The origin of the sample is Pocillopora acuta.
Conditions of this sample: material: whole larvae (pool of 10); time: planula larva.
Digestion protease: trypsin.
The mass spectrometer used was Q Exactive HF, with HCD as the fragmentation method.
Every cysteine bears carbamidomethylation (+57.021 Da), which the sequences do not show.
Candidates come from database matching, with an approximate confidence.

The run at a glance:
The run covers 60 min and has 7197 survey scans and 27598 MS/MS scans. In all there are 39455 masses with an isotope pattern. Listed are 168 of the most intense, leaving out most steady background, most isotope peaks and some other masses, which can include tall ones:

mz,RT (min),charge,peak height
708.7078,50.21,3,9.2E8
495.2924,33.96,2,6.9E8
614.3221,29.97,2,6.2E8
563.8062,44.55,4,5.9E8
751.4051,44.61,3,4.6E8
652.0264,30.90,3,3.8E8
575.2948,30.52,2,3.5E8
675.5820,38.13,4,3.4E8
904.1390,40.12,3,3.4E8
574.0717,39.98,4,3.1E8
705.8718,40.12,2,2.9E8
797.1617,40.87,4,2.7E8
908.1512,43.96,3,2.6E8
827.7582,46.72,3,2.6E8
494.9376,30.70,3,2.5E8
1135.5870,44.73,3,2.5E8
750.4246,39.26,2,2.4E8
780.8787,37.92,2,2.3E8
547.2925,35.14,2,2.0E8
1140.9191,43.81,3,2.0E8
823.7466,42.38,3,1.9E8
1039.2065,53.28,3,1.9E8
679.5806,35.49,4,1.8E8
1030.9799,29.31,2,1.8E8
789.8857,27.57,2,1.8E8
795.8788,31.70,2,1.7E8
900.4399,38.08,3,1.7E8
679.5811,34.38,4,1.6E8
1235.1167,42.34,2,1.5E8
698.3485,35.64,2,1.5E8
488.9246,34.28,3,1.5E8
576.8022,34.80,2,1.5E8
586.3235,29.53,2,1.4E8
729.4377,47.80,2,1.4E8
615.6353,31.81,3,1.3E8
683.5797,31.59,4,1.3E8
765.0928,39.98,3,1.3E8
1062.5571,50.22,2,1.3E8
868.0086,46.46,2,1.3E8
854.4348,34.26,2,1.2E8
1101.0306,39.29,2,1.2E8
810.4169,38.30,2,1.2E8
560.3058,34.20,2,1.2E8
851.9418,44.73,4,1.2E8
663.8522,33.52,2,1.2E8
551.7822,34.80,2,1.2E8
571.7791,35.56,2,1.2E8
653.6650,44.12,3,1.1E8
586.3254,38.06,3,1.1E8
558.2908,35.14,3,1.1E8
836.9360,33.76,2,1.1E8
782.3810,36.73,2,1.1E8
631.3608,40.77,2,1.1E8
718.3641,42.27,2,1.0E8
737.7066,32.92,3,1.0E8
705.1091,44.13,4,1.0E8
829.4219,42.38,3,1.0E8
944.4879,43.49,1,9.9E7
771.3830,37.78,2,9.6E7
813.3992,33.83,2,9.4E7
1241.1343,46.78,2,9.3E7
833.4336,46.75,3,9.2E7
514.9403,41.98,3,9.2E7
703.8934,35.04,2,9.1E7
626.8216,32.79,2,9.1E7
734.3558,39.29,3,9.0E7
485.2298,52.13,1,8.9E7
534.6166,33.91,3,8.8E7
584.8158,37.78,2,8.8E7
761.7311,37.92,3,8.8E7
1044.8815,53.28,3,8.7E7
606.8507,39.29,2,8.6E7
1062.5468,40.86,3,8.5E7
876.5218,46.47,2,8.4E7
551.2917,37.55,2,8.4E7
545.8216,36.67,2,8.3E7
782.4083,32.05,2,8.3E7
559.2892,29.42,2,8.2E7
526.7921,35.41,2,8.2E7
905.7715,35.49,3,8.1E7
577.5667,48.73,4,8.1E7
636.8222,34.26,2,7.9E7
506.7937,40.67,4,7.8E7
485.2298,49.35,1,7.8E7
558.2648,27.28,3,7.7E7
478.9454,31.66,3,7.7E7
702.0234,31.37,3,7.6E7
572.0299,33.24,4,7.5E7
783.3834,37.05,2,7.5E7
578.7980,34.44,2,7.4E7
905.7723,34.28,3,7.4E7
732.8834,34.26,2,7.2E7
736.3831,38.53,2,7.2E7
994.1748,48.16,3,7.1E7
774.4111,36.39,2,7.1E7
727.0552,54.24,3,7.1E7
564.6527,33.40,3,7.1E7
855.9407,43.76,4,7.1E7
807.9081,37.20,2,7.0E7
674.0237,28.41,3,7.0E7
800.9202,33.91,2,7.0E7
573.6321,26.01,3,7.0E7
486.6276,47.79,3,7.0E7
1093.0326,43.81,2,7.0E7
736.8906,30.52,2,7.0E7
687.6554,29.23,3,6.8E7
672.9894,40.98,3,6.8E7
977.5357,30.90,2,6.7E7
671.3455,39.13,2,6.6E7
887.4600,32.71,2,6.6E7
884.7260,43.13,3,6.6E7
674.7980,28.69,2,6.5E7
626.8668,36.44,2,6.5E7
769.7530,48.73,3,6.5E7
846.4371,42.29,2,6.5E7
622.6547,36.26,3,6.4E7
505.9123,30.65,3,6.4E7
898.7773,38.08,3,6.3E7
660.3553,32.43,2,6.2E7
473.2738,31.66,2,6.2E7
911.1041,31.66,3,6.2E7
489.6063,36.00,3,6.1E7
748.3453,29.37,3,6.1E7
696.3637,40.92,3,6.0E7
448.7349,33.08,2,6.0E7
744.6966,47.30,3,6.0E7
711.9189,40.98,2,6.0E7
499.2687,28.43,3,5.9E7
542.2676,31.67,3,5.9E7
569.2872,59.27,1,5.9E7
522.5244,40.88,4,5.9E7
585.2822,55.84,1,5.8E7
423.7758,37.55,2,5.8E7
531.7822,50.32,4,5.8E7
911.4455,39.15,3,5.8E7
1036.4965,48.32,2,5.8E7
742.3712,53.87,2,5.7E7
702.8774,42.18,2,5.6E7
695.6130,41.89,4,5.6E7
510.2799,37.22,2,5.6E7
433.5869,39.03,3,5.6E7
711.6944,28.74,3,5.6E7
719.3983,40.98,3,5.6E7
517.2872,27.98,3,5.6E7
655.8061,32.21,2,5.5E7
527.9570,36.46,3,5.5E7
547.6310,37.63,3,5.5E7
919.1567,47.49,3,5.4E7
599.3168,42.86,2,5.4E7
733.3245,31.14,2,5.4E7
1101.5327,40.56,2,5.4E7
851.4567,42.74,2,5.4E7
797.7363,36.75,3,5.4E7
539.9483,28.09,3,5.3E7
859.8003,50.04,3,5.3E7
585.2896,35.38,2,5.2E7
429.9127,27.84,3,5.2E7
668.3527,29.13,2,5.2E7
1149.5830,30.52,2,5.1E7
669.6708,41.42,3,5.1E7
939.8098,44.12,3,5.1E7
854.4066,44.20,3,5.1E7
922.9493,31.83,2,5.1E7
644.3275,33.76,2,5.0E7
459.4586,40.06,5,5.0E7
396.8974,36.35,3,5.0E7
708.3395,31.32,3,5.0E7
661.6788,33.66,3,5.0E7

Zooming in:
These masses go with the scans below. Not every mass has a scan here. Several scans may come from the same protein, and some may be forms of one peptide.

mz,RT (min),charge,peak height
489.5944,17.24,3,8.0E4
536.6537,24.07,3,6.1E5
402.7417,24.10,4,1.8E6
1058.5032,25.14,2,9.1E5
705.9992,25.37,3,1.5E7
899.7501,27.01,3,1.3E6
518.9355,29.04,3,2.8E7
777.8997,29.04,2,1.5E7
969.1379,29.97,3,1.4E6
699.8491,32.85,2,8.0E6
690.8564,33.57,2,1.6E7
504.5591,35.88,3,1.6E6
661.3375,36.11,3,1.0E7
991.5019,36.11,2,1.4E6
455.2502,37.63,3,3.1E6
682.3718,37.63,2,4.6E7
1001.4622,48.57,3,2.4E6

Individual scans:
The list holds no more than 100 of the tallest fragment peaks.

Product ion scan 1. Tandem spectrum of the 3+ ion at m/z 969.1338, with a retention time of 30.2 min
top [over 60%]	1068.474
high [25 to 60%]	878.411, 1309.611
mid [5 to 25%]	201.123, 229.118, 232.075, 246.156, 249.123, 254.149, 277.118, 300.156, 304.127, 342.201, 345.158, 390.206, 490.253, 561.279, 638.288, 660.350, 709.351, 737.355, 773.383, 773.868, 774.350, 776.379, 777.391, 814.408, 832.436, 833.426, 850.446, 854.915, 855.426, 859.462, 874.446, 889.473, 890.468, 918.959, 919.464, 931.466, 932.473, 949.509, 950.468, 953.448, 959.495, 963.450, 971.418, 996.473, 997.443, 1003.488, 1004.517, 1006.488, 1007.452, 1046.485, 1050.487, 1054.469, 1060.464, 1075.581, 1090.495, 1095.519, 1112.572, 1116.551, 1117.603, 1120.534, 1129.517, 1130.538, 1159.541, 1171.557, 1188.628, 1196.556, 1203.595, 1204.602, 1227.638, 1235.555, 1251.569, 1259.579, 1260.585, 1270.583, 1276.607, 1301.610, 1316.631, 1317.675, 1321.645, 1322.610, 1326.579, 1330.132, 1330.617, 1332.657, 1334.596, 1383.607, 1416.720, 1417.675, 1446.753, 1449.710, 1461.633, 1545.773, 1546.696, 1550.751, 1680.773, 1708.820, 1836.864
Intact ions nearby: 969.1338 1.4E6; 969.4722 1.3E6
Match: TGKPICRPLFMDEYKPGEFYNDAR via the M+1 peak
How sure: 90%
Not ruled out: -
Source protein: Glycoside hydrolase family 31 N-terminal domain-containing protein (pdam_00018630, A0A3M6UJQ1, Pocillopora damicornis)
Fragment annotation:
mz,ion
246.156,y2+
638.288,y5+
773.383,b13++
854.915,b14++
918.959,b15++
919.464,b15++ isotope
971.418,y8+
1046.485,y17++
1068.474,y9+
1196.556,y10+
1309.611,y21++
1330.132,b22++
1416.720,b12+
1545.773,b13+
1708.820,b14+

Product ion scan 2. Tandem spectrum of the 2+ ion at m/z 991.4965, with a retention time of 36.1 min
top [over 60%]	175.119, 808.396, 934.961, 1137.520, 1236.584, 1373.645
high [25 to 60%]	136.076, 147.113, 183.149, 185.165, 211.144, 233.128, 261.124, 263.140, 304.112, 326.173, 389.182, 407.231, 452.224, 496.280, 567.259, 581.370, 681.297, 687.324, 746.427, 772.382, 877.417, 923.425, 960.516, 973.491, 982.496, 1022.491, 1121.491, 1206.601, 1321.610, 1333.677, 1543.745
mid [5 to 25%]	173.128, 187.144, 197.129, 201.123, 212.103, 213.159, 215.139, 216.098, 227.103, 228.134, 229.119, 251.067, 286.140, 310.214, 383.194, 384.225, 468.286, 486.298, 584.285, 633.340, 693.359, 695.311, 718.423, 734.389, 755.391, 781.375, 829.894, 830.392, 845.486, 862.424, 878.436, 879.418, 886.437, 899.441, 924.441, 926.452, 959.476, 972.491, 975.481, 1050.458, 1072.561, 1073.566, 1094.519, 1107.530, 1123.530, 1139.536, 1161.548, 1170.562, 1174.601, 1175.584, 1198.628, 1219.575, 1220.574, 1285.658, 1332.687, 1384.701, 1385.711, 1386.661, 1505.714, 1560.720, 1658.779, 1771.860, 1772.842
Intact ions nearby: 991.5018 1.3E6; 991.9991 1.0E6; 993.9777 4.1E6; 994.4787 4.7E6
Match: IPIDGLHVDVDLQDNYR
How sure: 90%
Not ruled out: -
Source protein: Glycoside hydrolase family 31 N-terminal domain-containing protein (pdam_00018630, A0A3M6UJQ1, Pocillopora damicornis)
Fragment annotation:
mz,ion
136.076,imm. Y
175.119,y1+
183.149,a2+
201.123,internal-ID-CO
211.144,b2+
229.119,internal-ID
286.140,internal-IDG
326.173,internal-PID
383.194,internal-PIDG
452.224,y3+
496.280,b5+
567.259,y4+
633.340,internal-PIDGLH
687.324,y11++
695.311,y5+
718.423,a7+
746.427,b7+
772.382,y13++
808.396,y6+
829.894,y14++
830.392,y14++ isotope
845.486,b8+
886.437,y15++
923.425,y7+
926.452,y16-NH3++
934.961,y16++
960.516,b9+
982.496,precursor-H2O++
1022.491,y8+
1137.520,y9+
1174.601,b11+
1236.584,y10+
1373.645,y11+
1543.745,y13+
1658.779,y14+
1771.860,y15+

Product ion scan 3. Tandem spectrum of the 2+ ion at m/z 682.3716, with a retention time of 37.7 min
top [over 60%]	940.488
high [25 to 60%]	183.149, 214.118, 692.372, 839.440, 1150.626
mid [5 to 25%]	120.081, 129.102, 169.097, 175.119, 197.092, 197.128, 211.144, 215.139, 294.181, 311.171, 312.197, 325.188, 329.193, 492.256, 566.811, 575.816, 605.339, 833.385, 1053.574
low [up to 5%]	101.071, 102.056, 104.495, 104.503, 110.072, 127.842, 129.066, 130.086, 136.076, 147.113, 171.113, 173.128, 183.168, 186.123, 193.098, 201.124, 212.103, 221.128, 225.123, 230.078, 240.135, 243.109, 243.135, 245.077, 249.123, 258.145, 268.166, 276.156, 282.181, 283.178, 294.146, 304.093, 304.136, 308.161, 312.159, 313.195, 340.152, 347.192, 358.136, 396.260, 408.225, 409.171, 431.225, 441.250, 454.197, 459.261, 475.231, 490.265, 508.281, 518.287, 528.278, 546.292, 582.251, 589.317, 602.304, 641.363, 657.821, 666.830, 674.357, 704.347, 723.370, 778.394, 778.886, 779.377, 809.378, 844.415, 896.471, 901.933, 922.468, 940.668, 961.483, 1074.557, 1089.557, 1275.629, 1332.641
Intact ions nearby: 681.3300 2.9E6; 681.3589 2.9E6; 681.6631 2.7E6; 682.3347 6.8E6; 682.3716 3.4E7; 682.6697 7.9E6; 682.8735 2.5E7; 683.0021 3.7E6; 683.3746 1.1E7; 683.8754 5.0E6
Match: VNPITFSIYPGR
How sure: 99%
Not ruled out: -
Source protein: Glycoside hydrolase family 31 N-terminal domain-containing protein (pdam_00018630, A0A3M6UJQ1, Pocillopora damicornis)
Fragment annotation:
mz,ion
120.081,imm. F
136.076,imm. Y
173.128,internal-SI-CO
175.119,y1+
183.149,internal-PI-CO
186.123,a2+
197.092,b2-NH3+
197.128,internal-IT-H2O
201.124,internal-SI
211.144,internal-PI
212.103,internal-NP
214.118,b2+
215.139,internal-IT
221.128,internal-TF-CO
249.123,internal-TF
283.178,a3+
294.146,b3-NH3+
311.171,b3+
325.188,internal-NPI
329.193,y3+
459.261,internal-PITF
475.231,y4-NH3+
492.256,y4+
508.281,b5-NH3+
518.287,y9-H2O++
546.292,internal-PITFS
566.811,y10-H2O++
575.816,y10++
605.339,y5+
674.357,y6-H2O+
692.372,y6+
839.440,y7+
940.488,y8+
1053.574,y9+
1150.626,y10+

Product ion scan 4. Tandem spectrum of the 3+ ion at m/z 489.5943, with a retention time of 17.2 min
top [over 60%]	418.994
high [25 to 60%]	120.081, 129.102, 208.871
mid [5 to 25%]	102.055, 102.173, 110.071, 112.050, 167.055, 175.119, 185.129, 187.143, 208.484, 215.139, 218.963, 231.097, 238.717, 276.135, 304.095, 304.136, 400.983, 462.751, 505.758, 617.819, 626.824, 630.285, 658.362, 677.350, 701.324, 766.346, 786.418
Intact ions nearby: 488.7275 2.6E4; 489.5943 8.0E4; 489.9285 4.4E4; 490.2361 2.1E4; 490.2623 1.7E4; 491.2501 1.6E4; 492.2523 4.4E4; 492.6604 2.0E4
Match: LTEISHQGIAGGQR
How sure: 90%
Not ruled out: -
Source protein: Glycoside hydrolase family 31 N-terminal domain-containing protein (pdam_00018630, A0A3M6UJQ1, Pocillopora damicornis)
Fragment annotation:
mz,ion
102.055,imm. E
110.071,imm. H
175.119,y1+
187.143,a2+
215.139,b2+
505.758,y10++
617.819,y12-H2O++
626.824,y12++
658.362,y7+
677.350,y13++
786.418,y8+

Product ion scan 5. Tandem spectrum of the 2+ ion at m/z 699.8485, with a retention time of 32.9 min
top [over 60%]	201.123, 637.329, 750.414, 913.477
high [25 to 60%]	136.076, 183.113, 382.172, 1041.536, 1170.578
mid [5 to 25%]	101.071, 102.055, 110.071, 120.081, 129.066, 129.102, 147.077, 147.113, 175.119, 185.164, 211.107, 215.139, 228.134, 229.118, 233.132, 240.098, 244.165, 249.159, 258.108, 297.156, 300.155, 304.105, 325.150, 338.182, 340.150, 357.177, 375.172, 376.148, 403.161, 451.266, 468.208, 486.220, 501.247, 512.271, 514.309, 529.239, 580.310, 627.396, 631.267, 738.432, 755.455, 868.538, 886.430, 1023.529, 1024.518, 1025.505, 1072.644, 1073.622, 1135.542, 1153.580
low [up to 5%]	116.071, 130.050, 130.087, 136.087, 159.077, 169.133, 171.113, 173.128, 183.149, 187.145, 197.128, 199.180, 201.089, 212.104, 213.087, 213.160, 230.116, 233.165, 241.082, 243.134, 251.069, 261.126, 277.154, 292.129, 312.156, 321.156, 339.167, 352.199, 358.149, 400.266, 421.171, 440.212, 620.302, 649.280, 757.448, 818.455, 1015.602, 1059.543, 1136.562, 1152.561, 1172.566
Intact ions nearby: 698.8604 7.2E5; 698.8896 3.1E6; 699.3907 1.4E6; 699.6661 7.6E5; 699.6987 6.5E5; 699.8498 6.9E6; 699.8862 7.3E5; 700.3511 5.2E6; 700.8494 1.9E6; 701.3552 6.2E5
Match: EVEQYIGELYR
How sure: 99%
Not ruled out: -
Source protein: Glycoside hydrolase family 31 N-terminal domain-containing protein (pdam_00018630, A0A3M6UJQ1, Pocillopora damicornis)
Fragment annotation:
mz,ion
101.071,imm. Q
102.055,a1+
136.076,imm. Y
171.113,internal-IG
175.119,y1+
201.123,a2+
211.107,b2-H2O+
215.139,internal-EL-CO
229.118,b2+
240.098,internal-EQ-H2O
243.134,internal-EL
249.159,internal-YI-CO
258.108,internal-EQ
277.154,internal-YI
292.129,internal-QY
300.155,internal-IGE
321.156,y2-NH3+
338.182,y2+
339.167,internal-VEQ-H2O
340.150,b3-H2O+
357.177,internal-VEQ
403.161,internal-EQY-H2O
421.171,internal-EQY
451.266,y3+
468.208,b4-H2O+
486.220,b4+
512.271,y8-H2O++
580.310,y4+
620.302,y5-NH3+
631.267,b5-H2O+
637.329,y5+
649.280,b5+
750.414,y6+
913.477,y7+
1023.529,y8-H2O+
1024.518,y8-NH3+
1041.536,y8+
1152.561,y9-H2O+
1170.578,y9+

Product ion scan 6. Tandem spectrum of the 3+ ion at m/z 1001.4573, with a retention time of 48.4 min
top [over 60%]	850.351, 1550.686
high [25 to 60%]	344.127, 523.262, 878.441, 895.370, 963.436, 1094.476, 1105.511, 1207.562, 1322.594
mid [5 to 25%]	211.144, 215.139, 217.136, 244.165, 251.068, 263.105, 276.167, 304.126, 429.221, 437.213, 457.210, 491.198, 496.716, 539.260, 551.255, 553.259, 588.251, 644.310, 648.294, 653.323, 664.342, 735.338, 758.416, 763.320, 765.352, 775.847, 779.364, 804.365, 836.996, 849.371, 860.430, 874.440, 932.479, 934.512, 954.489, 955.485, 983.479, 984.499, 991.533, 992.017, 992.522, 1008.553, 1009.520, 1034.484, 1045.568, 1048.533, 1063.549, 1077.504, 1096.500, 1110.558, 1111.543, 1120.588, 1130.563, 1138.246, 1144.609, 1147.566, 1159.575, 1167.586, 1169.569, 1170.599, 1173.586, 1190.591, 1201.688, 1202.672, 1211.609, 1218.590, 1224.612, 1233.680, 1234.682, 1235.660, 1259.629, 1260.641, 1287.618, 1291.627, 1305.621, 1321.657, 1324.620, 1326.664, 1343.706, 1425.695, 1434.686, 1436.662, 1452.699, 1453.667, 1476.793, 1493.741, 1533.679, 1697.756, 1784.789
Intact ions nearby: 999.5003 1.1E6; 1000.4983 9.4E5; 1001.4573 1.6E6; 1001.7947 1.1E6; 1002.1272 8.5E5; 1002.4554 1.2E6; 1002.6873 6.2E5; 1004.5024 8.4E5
Match: ASVHQPDCPLLSFPMDIMISDNEETR
How sure: 99%
Not ruled out: -
Source protein: a variant or close relative of Glycoside hydrolase family 31 N-terminal domain-containing protein (pdam_00018630, A0A3M6UJQ1, Pocillopora damicornis)
Fragment annotation:
mz,ion
211.144,internal-PL
276.167,y2+
344.127,internal-PMD
457.210,internal-PMDI
491.198,internal-FPMD
496.716,b9++
523.262,b5+
553.259,b10++
588.251,internal-PMDIM
644.310,b12-H2O++
648.294,y5+
653.323,b12++
735.338,b7+
763.320,y6+
775.847,y13++
849.371,y14++
850.351,y7+
895.370,b8+
963.436,y8+
1094.476,y9+
1105.511,b10+
1190.591,a11+
1207.562,y10+
1218.590,b11+
1287.618,b12-H2O+
1305.621,b12+
1322.594,y11+
1434.686,b13-H2O+
1452.699,b13+
1550.686,y13+
1697.756,y14+
1784.789,y15+

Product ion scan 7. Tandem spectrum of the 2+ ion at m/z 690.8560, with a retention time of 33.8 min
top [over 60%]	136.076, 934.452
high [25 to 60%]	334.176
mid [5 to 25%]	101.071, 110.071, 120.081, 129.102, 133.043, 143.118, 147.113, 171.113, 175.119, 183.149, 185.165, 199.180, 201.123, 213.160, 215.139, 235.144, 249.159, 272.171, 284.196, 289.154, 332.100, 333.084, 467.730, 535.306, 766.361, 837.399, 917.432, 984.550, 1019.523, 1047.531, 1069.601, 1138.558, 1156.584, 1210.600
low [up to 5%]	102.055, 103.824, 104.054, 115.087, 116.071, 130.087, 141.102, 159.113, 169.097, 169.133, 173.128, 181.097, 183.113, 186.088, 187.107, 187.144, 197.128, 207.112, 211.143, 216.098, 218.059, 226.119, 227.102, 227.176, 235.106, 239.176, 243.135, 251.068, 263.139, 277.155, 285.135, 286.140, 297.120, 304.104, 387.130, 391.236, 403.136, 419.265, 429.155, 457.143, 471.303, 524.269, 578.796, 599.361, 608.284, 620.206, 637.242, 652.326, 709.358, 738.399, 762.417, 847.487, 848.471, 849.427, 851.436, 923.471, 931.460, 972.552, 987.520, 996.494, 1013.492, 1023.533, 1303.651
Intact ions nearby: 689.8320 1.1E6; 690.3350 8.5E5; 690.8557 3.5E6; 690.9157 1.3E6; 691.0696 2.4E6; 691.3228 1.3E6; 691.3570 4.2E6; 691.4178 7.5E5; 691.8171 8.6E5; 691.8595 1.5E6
Match: AVYLPAGGQWYR
How sure: 99%
Not ruled out: -
Source protein: Glycoside hydrolase family 31 N-terminal domain-containing protein (pdam_00018630, A0A3M6UJQ1, Pocillopora damicornis)
Fragment annotation:
mz,ion
101.071,imm. Q
136.076,imm. Y
141.102,internal-PA-CO
143.118,a2+
169.097,internal-PA
171.113,b2+
175.119,y1+
183.149,internal-LP-CO
186.088,internal-GQ
211.143,internal-LP
226.119,internal-PAG
235.144,internal-VY-CO
249.159,internal-YL-CO
263.139,internal-VY
277.155,internal-YL
334.176,b3+
467.730,y8++
652.326,y4+
766.361,y6+
837.399,y7+
917.432,y8-NH3+
934.452,y8+
1047.531,y9+
1210.600,y10+
Likely co-fragmented peptide: CGNAAYVYCGDILFHGDTFQAKPR [z=4] - b2+ 218.059, y2+ 272.171, b3+ 332.100, b4+ 403.136, y4+ 471.303, y5+ 599.361, b6+ 637.242, y9+ 1019.523, y10+ 1156.584, y11+ 1303.651

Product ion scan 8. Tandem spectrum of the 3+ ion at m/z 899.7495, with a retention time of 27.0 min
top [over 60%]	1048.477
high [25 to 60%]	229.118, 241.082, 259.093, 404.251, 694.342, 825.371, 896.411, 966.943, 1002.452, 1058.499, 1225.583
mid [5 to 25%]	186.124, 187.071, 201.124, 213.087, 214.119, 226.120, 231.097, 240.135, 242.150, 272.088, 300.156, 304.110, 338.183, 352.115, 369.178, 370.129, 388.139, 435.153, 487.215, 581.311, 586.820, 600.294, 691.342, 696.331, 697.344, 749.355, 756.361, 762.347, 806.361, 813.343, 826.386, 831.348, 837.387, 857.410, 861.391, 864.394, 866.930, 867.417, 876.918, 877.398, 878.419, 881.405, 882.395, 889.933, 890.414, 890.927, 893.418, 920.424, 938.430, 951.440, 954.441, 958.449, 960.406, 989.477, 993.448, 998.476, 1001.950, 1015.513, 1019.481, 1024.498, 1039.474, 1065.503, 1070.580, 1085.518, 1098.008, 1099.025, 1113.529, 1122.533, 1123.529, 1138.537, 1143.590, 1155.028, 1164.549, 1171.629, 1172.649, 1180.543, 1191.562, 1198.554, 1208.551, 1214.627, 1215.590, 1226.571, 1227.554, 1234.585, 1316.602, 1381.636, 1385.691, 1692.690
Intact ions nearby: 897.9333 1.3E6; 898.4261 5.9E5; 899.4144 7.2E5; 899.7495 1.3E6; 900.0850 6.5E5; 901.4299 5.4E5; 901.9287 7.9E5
Match: DSSYKLYLDDDGVSNKAETAGEYR via the M+1 peak
How sure: 99%
Not ruled out: -
Source protein: Glycoside hydrolase family 31 N-terminal domain-containing protein (pdam_00018630, A0A3M6UJQ1, Pocillopora damicornis)
Fragment annotation:
mz,ion
272.088,b3-H2O+
338.183,y2+
435.153,b4-H2O+
691.342,y13++
694.342,b6+
696.331,y6+
806.361,y15++
825.371,y7+
857.410,b7+
893.418,precursor-H2O+++
896.411,y8+
920.424,y17++
993.448,y18-NH3++
1001.950,y18++
1002.452,y18++ isotope
1024.498,y9+
1058.499,y19++
1085.518,b9+
1113.529,y20-H2O++
1122.533,y20++
1138.537,y10+
1208.551,y11-NH3+
1225.583,y11+

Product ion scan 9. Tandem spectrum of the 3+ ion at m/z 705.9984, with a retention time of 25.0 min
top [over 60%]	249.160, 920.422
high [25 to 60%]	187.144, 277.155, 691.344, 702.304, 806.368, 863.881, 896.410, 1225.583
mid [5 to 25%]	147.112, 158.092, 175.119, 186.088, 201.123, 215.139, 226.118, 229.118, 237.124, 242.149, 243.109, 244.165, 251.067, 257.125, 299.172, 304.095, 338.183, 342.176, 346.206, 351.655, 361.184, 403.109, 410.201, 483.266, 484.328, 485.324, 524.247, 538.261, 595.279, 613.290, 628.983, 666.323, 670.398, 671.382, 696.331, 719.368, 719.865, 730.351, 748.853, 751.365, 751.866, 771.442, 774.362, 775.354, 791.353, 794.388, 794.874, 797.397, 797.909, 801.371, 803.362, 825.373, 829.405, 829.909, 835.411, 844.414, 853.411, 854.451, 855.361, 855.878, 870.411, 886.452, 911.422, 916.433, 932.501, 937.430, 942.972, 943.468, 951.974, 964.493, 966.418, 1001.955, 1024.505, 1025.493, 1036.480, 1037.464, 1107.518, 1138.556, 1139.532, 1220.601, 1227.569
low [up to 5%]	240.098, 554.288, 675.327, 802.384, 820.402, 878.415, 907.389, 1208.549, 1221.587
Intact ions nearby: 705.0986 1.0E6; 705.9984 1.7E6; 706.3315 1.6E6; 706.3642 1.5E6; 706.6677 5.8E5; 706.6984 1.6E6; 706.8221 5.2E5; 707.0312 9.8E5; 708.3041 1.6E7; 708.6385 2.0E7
Match: LYLDDDGVSNKAETAGEYR
How sure: 99%
Not ruled out: -
Source protein: Glycoside hydrolase family 31 N-terminal domain-containing protein (pdam_00018630, A0A3M6UJQ1, Pocillopora damicornis)
Fragment annotation:
mz,ion
158.092,y1-NH3+
175.119,y1+
201.123,internal-LD-CO
229.118,internal-LD
249.160,a2+
277.155,b2+
338.183,y2+
403.109,internal-DDDG
524.247,y4+
595.279,y5+
613.290,y11++
691.344,y13++
696.331,y6+
748.853,y14++
806.368,y15++
825.373,y7+
855.361,y16-NH3++
863.881,y16++
896.410,y8+
911.422,y17-H2O++
920.422,y17++
1001.955,y18++
1024.505,y9+
1138.556,y10+
1208.549,y11-NH3+
1225.583,y11+

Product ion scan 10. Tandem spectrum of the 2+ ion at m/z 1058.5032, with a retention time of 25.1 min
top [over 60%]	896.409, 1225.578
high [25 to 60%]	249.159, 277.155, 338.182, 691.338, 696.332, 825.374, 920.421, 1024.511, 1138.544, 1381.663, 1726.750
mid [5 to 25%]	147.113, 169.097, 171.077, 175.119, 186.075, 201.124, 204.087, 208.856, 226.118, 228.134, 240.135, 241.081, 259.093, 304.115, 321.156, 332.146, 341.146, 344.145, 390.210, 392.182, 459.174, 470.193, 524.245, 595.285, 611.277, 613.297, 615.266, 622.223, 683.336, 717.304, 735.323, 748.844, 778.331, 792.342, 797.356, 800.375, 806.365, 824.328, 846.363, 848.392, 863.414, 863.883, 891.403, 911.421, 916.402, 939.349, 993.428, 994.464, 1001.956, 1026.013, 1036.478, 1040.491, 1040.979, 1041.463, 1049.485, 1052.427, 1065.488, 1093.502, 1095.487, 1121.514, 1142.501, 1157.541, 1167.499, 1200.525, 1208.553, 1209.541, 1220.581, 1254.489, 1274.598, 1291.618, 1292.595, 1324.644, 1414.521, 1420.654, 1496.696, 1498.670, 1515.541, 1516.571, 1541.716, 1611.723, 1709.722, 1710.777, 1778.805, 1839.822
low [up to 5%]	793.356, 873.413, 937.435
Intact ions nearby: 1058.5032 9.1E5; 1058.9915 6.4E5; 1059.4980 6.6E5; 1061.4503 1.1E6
The same neutral mass as scan 9, in a different charge state and at about the same time. Shared peaks include that scan's y11+, y11++, y13++, y14++, y15++, y16++, y17++ and y18++.
Match: LYLDDDGVSNKAETAGEYR
How sure: 90%
Not ruled out: -
Source protein: Glycoside hydrolase family 31 N-terminal domain-containing protein (pdam_00018630, A0A3M6UJQ1, Pocillopora damicornis)
Fragment annotation:
mz,ion
175.119,y1+
249.159,a2+
277.155,b2+
321.156,y2-NH3+
338.182,y2+
344.145,internal-LDD
392.182,internal-YLD
459.174,internal-LDDD
524.245,y4+
595.285,y5+
613.297,y11++
691.338,y13++
696.332,y6+
717.304,b6-H2O+
735.323,b6+
748.844,y14++
792.342,b7+
797.356,y15-H2O++
806.365,y15++
825.374,y7+
863.414,a8+
863.883,y16++
891.403,b8+
896.409,y8+
911.421,y17-H2O++
920.421,y17++
993.428,y18-NH3++
1001.956,y18++
1024.511,y9+
1049.485,precursor-H2O++
1121.514,y10-NH3+
1138.544,y10+
1208.553,y11-NH3+
1220.581,b11+
1225.578,y11+
1274.598,b12-NH3+
1291.618,b12+
1324.644,y12+
1381.663,y13+
1420.654,b13+
1496.696,y14+
1611.723,y15+
1709.722,y16-NH3+
1726.750,y16+
1778.805,b17+
1839.822,y17+

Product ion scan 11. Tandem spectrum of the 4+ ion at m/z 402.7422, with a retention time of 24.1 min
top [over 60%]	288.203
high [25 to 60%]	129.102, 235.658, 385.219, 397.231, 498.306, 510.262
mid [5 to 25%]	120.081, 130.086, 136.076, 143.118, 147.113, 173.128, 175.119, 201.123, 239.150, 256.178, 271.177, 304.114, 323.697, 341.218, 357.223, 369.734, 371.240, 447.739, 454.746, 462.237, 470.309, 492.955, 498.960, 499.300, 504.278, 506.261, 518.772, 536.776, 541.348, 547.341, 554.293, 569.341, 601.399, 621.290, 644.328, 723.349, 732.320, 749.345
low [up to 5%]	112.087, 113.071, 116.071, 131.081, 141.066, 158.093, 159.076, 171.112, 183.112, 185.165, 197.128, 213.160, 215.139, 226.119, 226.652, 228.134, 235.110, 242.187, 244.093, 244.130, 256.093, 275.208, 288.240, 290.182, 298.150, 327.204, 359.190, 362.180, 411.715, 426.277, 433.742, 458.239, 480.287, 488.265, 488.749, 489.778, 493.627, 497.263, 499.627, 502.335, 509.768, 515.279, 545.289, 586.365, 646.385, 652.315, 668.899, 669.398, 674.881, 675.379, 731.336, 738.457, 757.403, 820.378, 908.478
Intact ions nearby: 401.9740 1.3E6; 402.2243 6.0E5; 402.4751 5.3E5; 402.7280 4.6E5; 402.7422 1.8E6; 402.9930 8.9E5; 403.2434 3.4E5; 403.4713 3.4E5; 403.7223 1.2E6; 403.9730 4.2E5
Match: IGTDKIEIHVNLKK
How sure: 90%
Not ruled out: -
Source protein: Glycoside hydrolase family 31 N-terminal domain-containing protein (pdam_00018630, A0A3M6UJQ1, Pocillopora damicornis)
Fragment annotation:
mz,ion
129.102,y1-H2O+
130.086,y1-NH3+
143.118,a2+
147.113,y1+
171.112,b2+
275.208,y2+
369.734,y6++
426.277,y7++
497.263,b5-H2O+
498.960,y13+++
502.335,y4+
504.278,b9++
515.279,b5+
547.341,y9++
601.399,y5+
668.899,y11++
669.398,y11++ isotope
738.457,y6+
757.403,b7+

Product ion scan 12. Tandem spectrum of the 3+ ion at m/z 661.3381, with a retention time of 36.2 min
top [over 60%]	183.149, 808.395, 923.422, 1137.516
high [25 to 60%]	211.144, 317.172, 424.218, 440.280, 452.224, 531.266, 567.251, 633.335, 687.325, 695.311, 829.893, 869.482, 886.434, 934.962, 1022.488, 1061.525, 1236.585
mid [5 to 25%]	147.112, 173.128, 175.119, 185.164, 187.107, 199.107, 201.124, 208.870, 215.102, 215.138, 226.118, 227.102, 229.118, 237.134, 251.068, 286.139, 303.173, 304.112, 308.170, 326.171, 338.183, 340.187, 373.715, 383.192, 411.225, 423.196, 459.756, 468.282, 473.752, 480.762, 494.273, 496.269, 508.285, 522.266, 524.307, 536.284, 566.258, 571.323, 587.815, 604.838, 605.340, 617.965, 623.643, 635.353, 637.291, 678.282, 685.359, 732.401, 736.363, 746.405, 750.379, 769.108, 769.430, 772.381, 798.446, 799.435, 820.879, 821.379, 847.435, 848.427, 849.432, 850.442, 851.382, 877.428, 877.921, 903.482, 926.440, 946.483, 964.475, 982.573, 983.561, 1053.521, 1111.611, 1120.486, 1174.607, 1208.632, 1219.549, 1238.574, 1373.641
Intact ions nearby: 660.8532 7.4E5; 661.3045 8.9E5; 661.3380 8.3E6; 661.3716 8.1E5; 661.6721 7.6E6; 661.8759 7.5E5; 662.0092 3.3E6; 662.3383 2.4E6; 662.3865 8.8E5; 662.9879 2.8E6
Same neutral mass as scan 2, in a different charge state and at about the same time. Shared peaks include that scan's y9+, y10+, y11+, y11++, y13++, y14++, y15++ and y16++.
Match: IPIDGLHVDVDLQDNYR
How sure: 99%
Not ruled out: -
Source protein: Glycoside hydrolase family 31 N-terminal domain-containing protein (pdam_00018630, A0A3M6UJQ1, Pocillopora damicornis)
Fragment annotation:
mz,ion
175.119,y1+
183.149,a2+
187.107,internal-VD-CO
201.124,internal-ID-CO
211.144,b2+
215.102,internal-VD
229.118,internal-ID
237.134,internal-HV
286.139,internal-IDG
308.170,internal-GLH
326.171,internal-PID
338.183,y2+
373.715,b7++
383.192,internal-PIDG
423.196,internal-DGLH
452.224,y3+
480.762,b9++
567.251,y4+
587.815,b11++
623.643,y16+++
633.335,internal-PIDGLH
678.282,y5-NH3+
687.325,y11++
695.311,y5+
772.381,y13++
808.395,y6+
820.879,y14-H2O++
821.379,y14-NH3++
829.893,y14++
877.428,y15-H2O++
877.921,y15-NH3++
886.434,y15++
923.422,y7+
926.440,y16-NH3++
934.962,y16++
1022.488,y8+
1120.486,y9-NH3+
1137.516,y9+
1174.607,b11+
1219.549,y10-NH3+
1236.585,y10+
1373.641,y11+

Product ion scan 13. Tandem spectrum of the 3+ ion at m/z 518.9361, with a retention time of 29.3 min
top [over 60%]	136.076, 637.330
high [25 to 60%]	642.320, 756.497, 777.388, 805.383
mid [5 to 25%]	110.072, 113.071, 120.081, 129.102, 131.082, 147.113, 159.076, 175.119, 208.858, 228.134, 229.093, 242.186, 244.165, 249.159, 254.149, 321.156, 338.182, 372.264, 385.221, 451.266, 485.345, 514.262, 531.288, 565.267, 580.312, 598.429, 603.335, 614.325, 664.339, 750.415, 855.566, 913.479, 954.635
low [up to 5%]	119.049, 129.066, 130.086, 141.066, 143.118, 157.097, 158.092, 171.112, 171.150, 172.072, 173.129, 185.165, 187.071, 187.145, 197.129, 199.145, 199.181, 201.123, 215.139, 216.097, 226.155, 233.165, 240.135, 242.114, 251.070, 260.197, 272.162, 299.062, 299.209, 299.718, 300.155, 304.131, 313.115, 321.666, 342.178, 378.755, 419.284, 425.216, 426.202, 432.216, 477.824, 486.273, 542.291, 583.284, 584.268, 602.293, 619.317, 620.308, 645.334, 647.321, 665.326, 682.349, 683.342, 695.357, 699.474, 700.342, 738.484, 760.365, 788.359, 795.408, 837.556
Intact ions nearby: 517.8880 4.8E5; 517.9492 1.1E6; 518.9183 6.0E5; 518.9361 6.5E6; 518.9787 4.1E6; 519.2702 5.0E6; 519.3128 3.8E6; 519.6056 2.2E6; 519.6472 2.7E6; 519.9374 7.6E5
Against scan 5, the neutral mass is about 156.10 Da heavier. Recurring here: that scan's y1+, y2+, y3+, y4+, y5+, y6+ and y7+. Moved by the same mass: scan 5's b2+ to 385.221 (b3+ here), b4+ to 642.320 (b5+ here), b5+ to 805.383 (b6+ here).
Match: REVEQYIGELYR
How sure: 99%
Not ruled out: -
Source protein: Glycoside hydrolase family 31 N-terminal domain-containing protein (pdam_00018630, A0A3M6UJQ1, Pocillopora damicornis)
Fragment annotation:
mz,ion
136.076,imm. Y
143.118,internal-IG-CO
158.092,y1-NH3+
159.076,internal-GE-CO
171.112,internal-IG
175.119,y1+
187.071,internal-GE
300.155,internal-IGE
321.156,y2-NH3+
321.666,b5++
338.182,y2+
385.221,b3+
451.266,y3+
514.262,b4+
580.312,y4+
614.325,a5+
619.317,y5-H2O+
620.308,y5-NH3+
637.330,y5+
642.320,b5+
750.415,y6+
777.388,a6+
788.359,b6-NH3+
805.383,b6+
913.479,y7+

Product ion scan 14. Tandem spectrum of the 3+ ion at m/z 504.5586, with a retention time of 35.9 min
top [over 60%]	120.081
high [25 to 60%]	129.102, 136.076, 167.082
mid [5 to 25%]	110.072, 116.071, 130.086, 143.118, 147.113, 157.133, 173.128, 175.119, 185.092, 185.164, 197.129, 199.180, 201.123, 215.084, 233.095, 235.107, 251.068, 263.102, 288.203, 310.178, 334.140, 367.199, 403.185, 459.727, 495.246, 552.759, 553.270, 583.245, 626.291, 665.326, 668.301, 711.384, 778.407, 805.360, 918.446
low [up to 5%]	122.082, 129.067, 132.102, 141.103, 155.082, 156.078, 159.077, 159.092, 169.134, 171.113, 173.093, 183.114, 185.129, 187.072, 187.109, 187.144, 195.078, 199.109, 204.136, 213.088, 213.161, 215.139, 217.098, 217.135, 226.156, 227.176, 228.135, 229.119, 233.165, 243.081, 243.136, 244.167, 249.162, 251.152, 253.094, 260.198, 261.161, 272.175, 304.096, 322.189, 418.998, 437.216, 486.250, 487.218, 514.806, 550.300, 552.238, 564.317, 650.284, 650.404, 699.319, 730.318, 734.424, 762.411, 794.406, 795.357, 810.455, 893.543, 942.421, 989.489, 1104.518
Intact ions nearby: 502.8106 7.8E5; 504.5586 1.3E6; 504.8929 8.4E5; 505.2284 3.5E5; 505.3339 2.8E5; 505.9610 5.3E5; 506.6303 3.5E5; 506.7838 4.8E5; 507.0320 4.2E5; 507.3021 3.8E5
Match: EMFDALHDWGYK
How sure: 99%
Not ruled out: -
Source protein: Glycoside hydrolase family 31 N-terminal domain-containing protein (pdam_00018630, A0A3M6UJQ1, Pocillopora damicornis)
Fragment annotation:
mz,ion
110.072,imm. H
120.081,imm. F
129.102,y1-H2O+
130.086,y1-NH3+
136.076,imm. Y
147.113,y1+
157.133,internal-AL-CO
159.077,internal-DA-CO
159.092,imm. W
185.129,internal-AL
187.072,internal-DA
233.095,a2+
235.107,internal-FD-CO
243.081,b2-H2O+
251.152,internal-LH
253.094,internal-HD
263.102,internal-FD
310.178,y2+
322.189,internal-ALH
334.140,internal-FDA
367.199,y3+
403.185,y6++
437.216,internal-DALH
459.727,y7++
495.246,y8++
552.759,y9++
553.270,y4+
626.291,y10++
650.284,y5-H2O+
668.301,y5+
805.360,y6+
918.446,y7+
989.489,y8+
1104.518,y9+

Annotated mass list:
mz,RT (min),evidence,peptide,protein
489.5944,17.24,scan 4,LTEISHQGIAGGQR,Glycoside hydrolase family 31 N-terminal domain-containing protein (A0A3M6UJQ1)
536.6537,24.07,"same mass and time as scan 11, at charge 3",IGTDKIEIHVNLKK,Glycoside hydrolase family 31 N-terminal domain-containing protein (A0A3M6UJQ1)
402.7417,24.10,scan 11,IGTDKIEIHVNLKK,Glycoside hydrolase family 31 N-terminal domain-containing protein (A0A3M6UJQ1)
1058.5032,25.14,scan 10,LYLDDDGVSNKAETAGEYR,Glycoside hydrolase family 31 N-terminal domain-containing protein (A0A3M6UJQ1)
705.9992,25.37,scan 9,LYLDDDGVSNKAETAGEYR,Glycoside hydrolase family 31 N-terminal domain-containing protein (A0A3M6UJQ1)
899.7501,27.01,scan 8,DSSYKLYLDDDGVSNKAETAGEYR via the M+1 peak,Glycoside hydrolase family 31 N-terminal domain-containing protein (A0A3M6UJQ1)
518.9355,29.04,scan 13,REVEQYIGELYR,Glycoside hydrolase family 31 N-terminal domain-containing protein (A0A3M6UJQ1)
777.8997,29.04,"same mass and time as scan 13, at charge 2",REVEQYIGELYR,Glycoside hydrolase family 31 N-terminal domain-containing protein (A0A3M6UJQ1)
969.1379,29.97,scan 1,TGKPICRPLFMDEYKPGEFYNDAR via the M+1 peak,Glycoside hydrolase family 31 N-terminal domain-containing protein (A0A3M6UJQ1)
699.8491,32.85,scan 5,EVEQYIGELYR,Glycoside hydrolase family 31 N-terminal domain-containing protein (A0A3M6UJQ1)
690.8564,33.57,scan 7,AVYLPAGGQWYR,Glycoside hydrolase family 31 N-terminal domain-containing protein (A0A3M6UJQ1)
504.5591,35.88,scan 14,EMFDALHDWGYK,Glycoside hydrolase family 31 N-terminal domain-containing protein (A0A3M6UJQ1)
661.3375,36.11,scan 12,IPIDGLHVDVDLQDNYR,Glycoside hydrolase family 31 N-terminal domain-containing protein (A0A3M6UJQ1)
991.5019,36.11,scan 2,IPIDGLHVDVDLQDNYR,Glycoside hydrolase family 31 N-terminal domain-containing protein (A0A3M6UJQ1)
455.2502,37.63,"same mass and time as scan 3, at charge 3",VNPITFSIYPGR,Glycoside hydrolase family 31 N-terminal domain-containing protein (A0A3M6UJQ1)
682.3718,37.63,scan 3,VNPITFSIYPGR,Glycoside hydrolase family 31 N-terminal domain-containing protein (A0A3M6UJQ1)
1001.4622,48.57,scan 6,ASVHQPDCPLLSFPMDIMISDNEETR,a variant or close relative of Glycoside hydrolase family 31 N-terminal domain-containing protein (A0A3M6UJQ1)

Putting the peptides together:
- Scans 1, 2, 3, 4, 5, 6, 7, 8, 9, 10, 11, 12, 13 and 14: 12 peptides of Glycoside hydrolase family 31 N-terminal domain-containing protein (pdam_00018630, A0A3M6UJQ1, Pocillopora damicornis) or of its close relatives.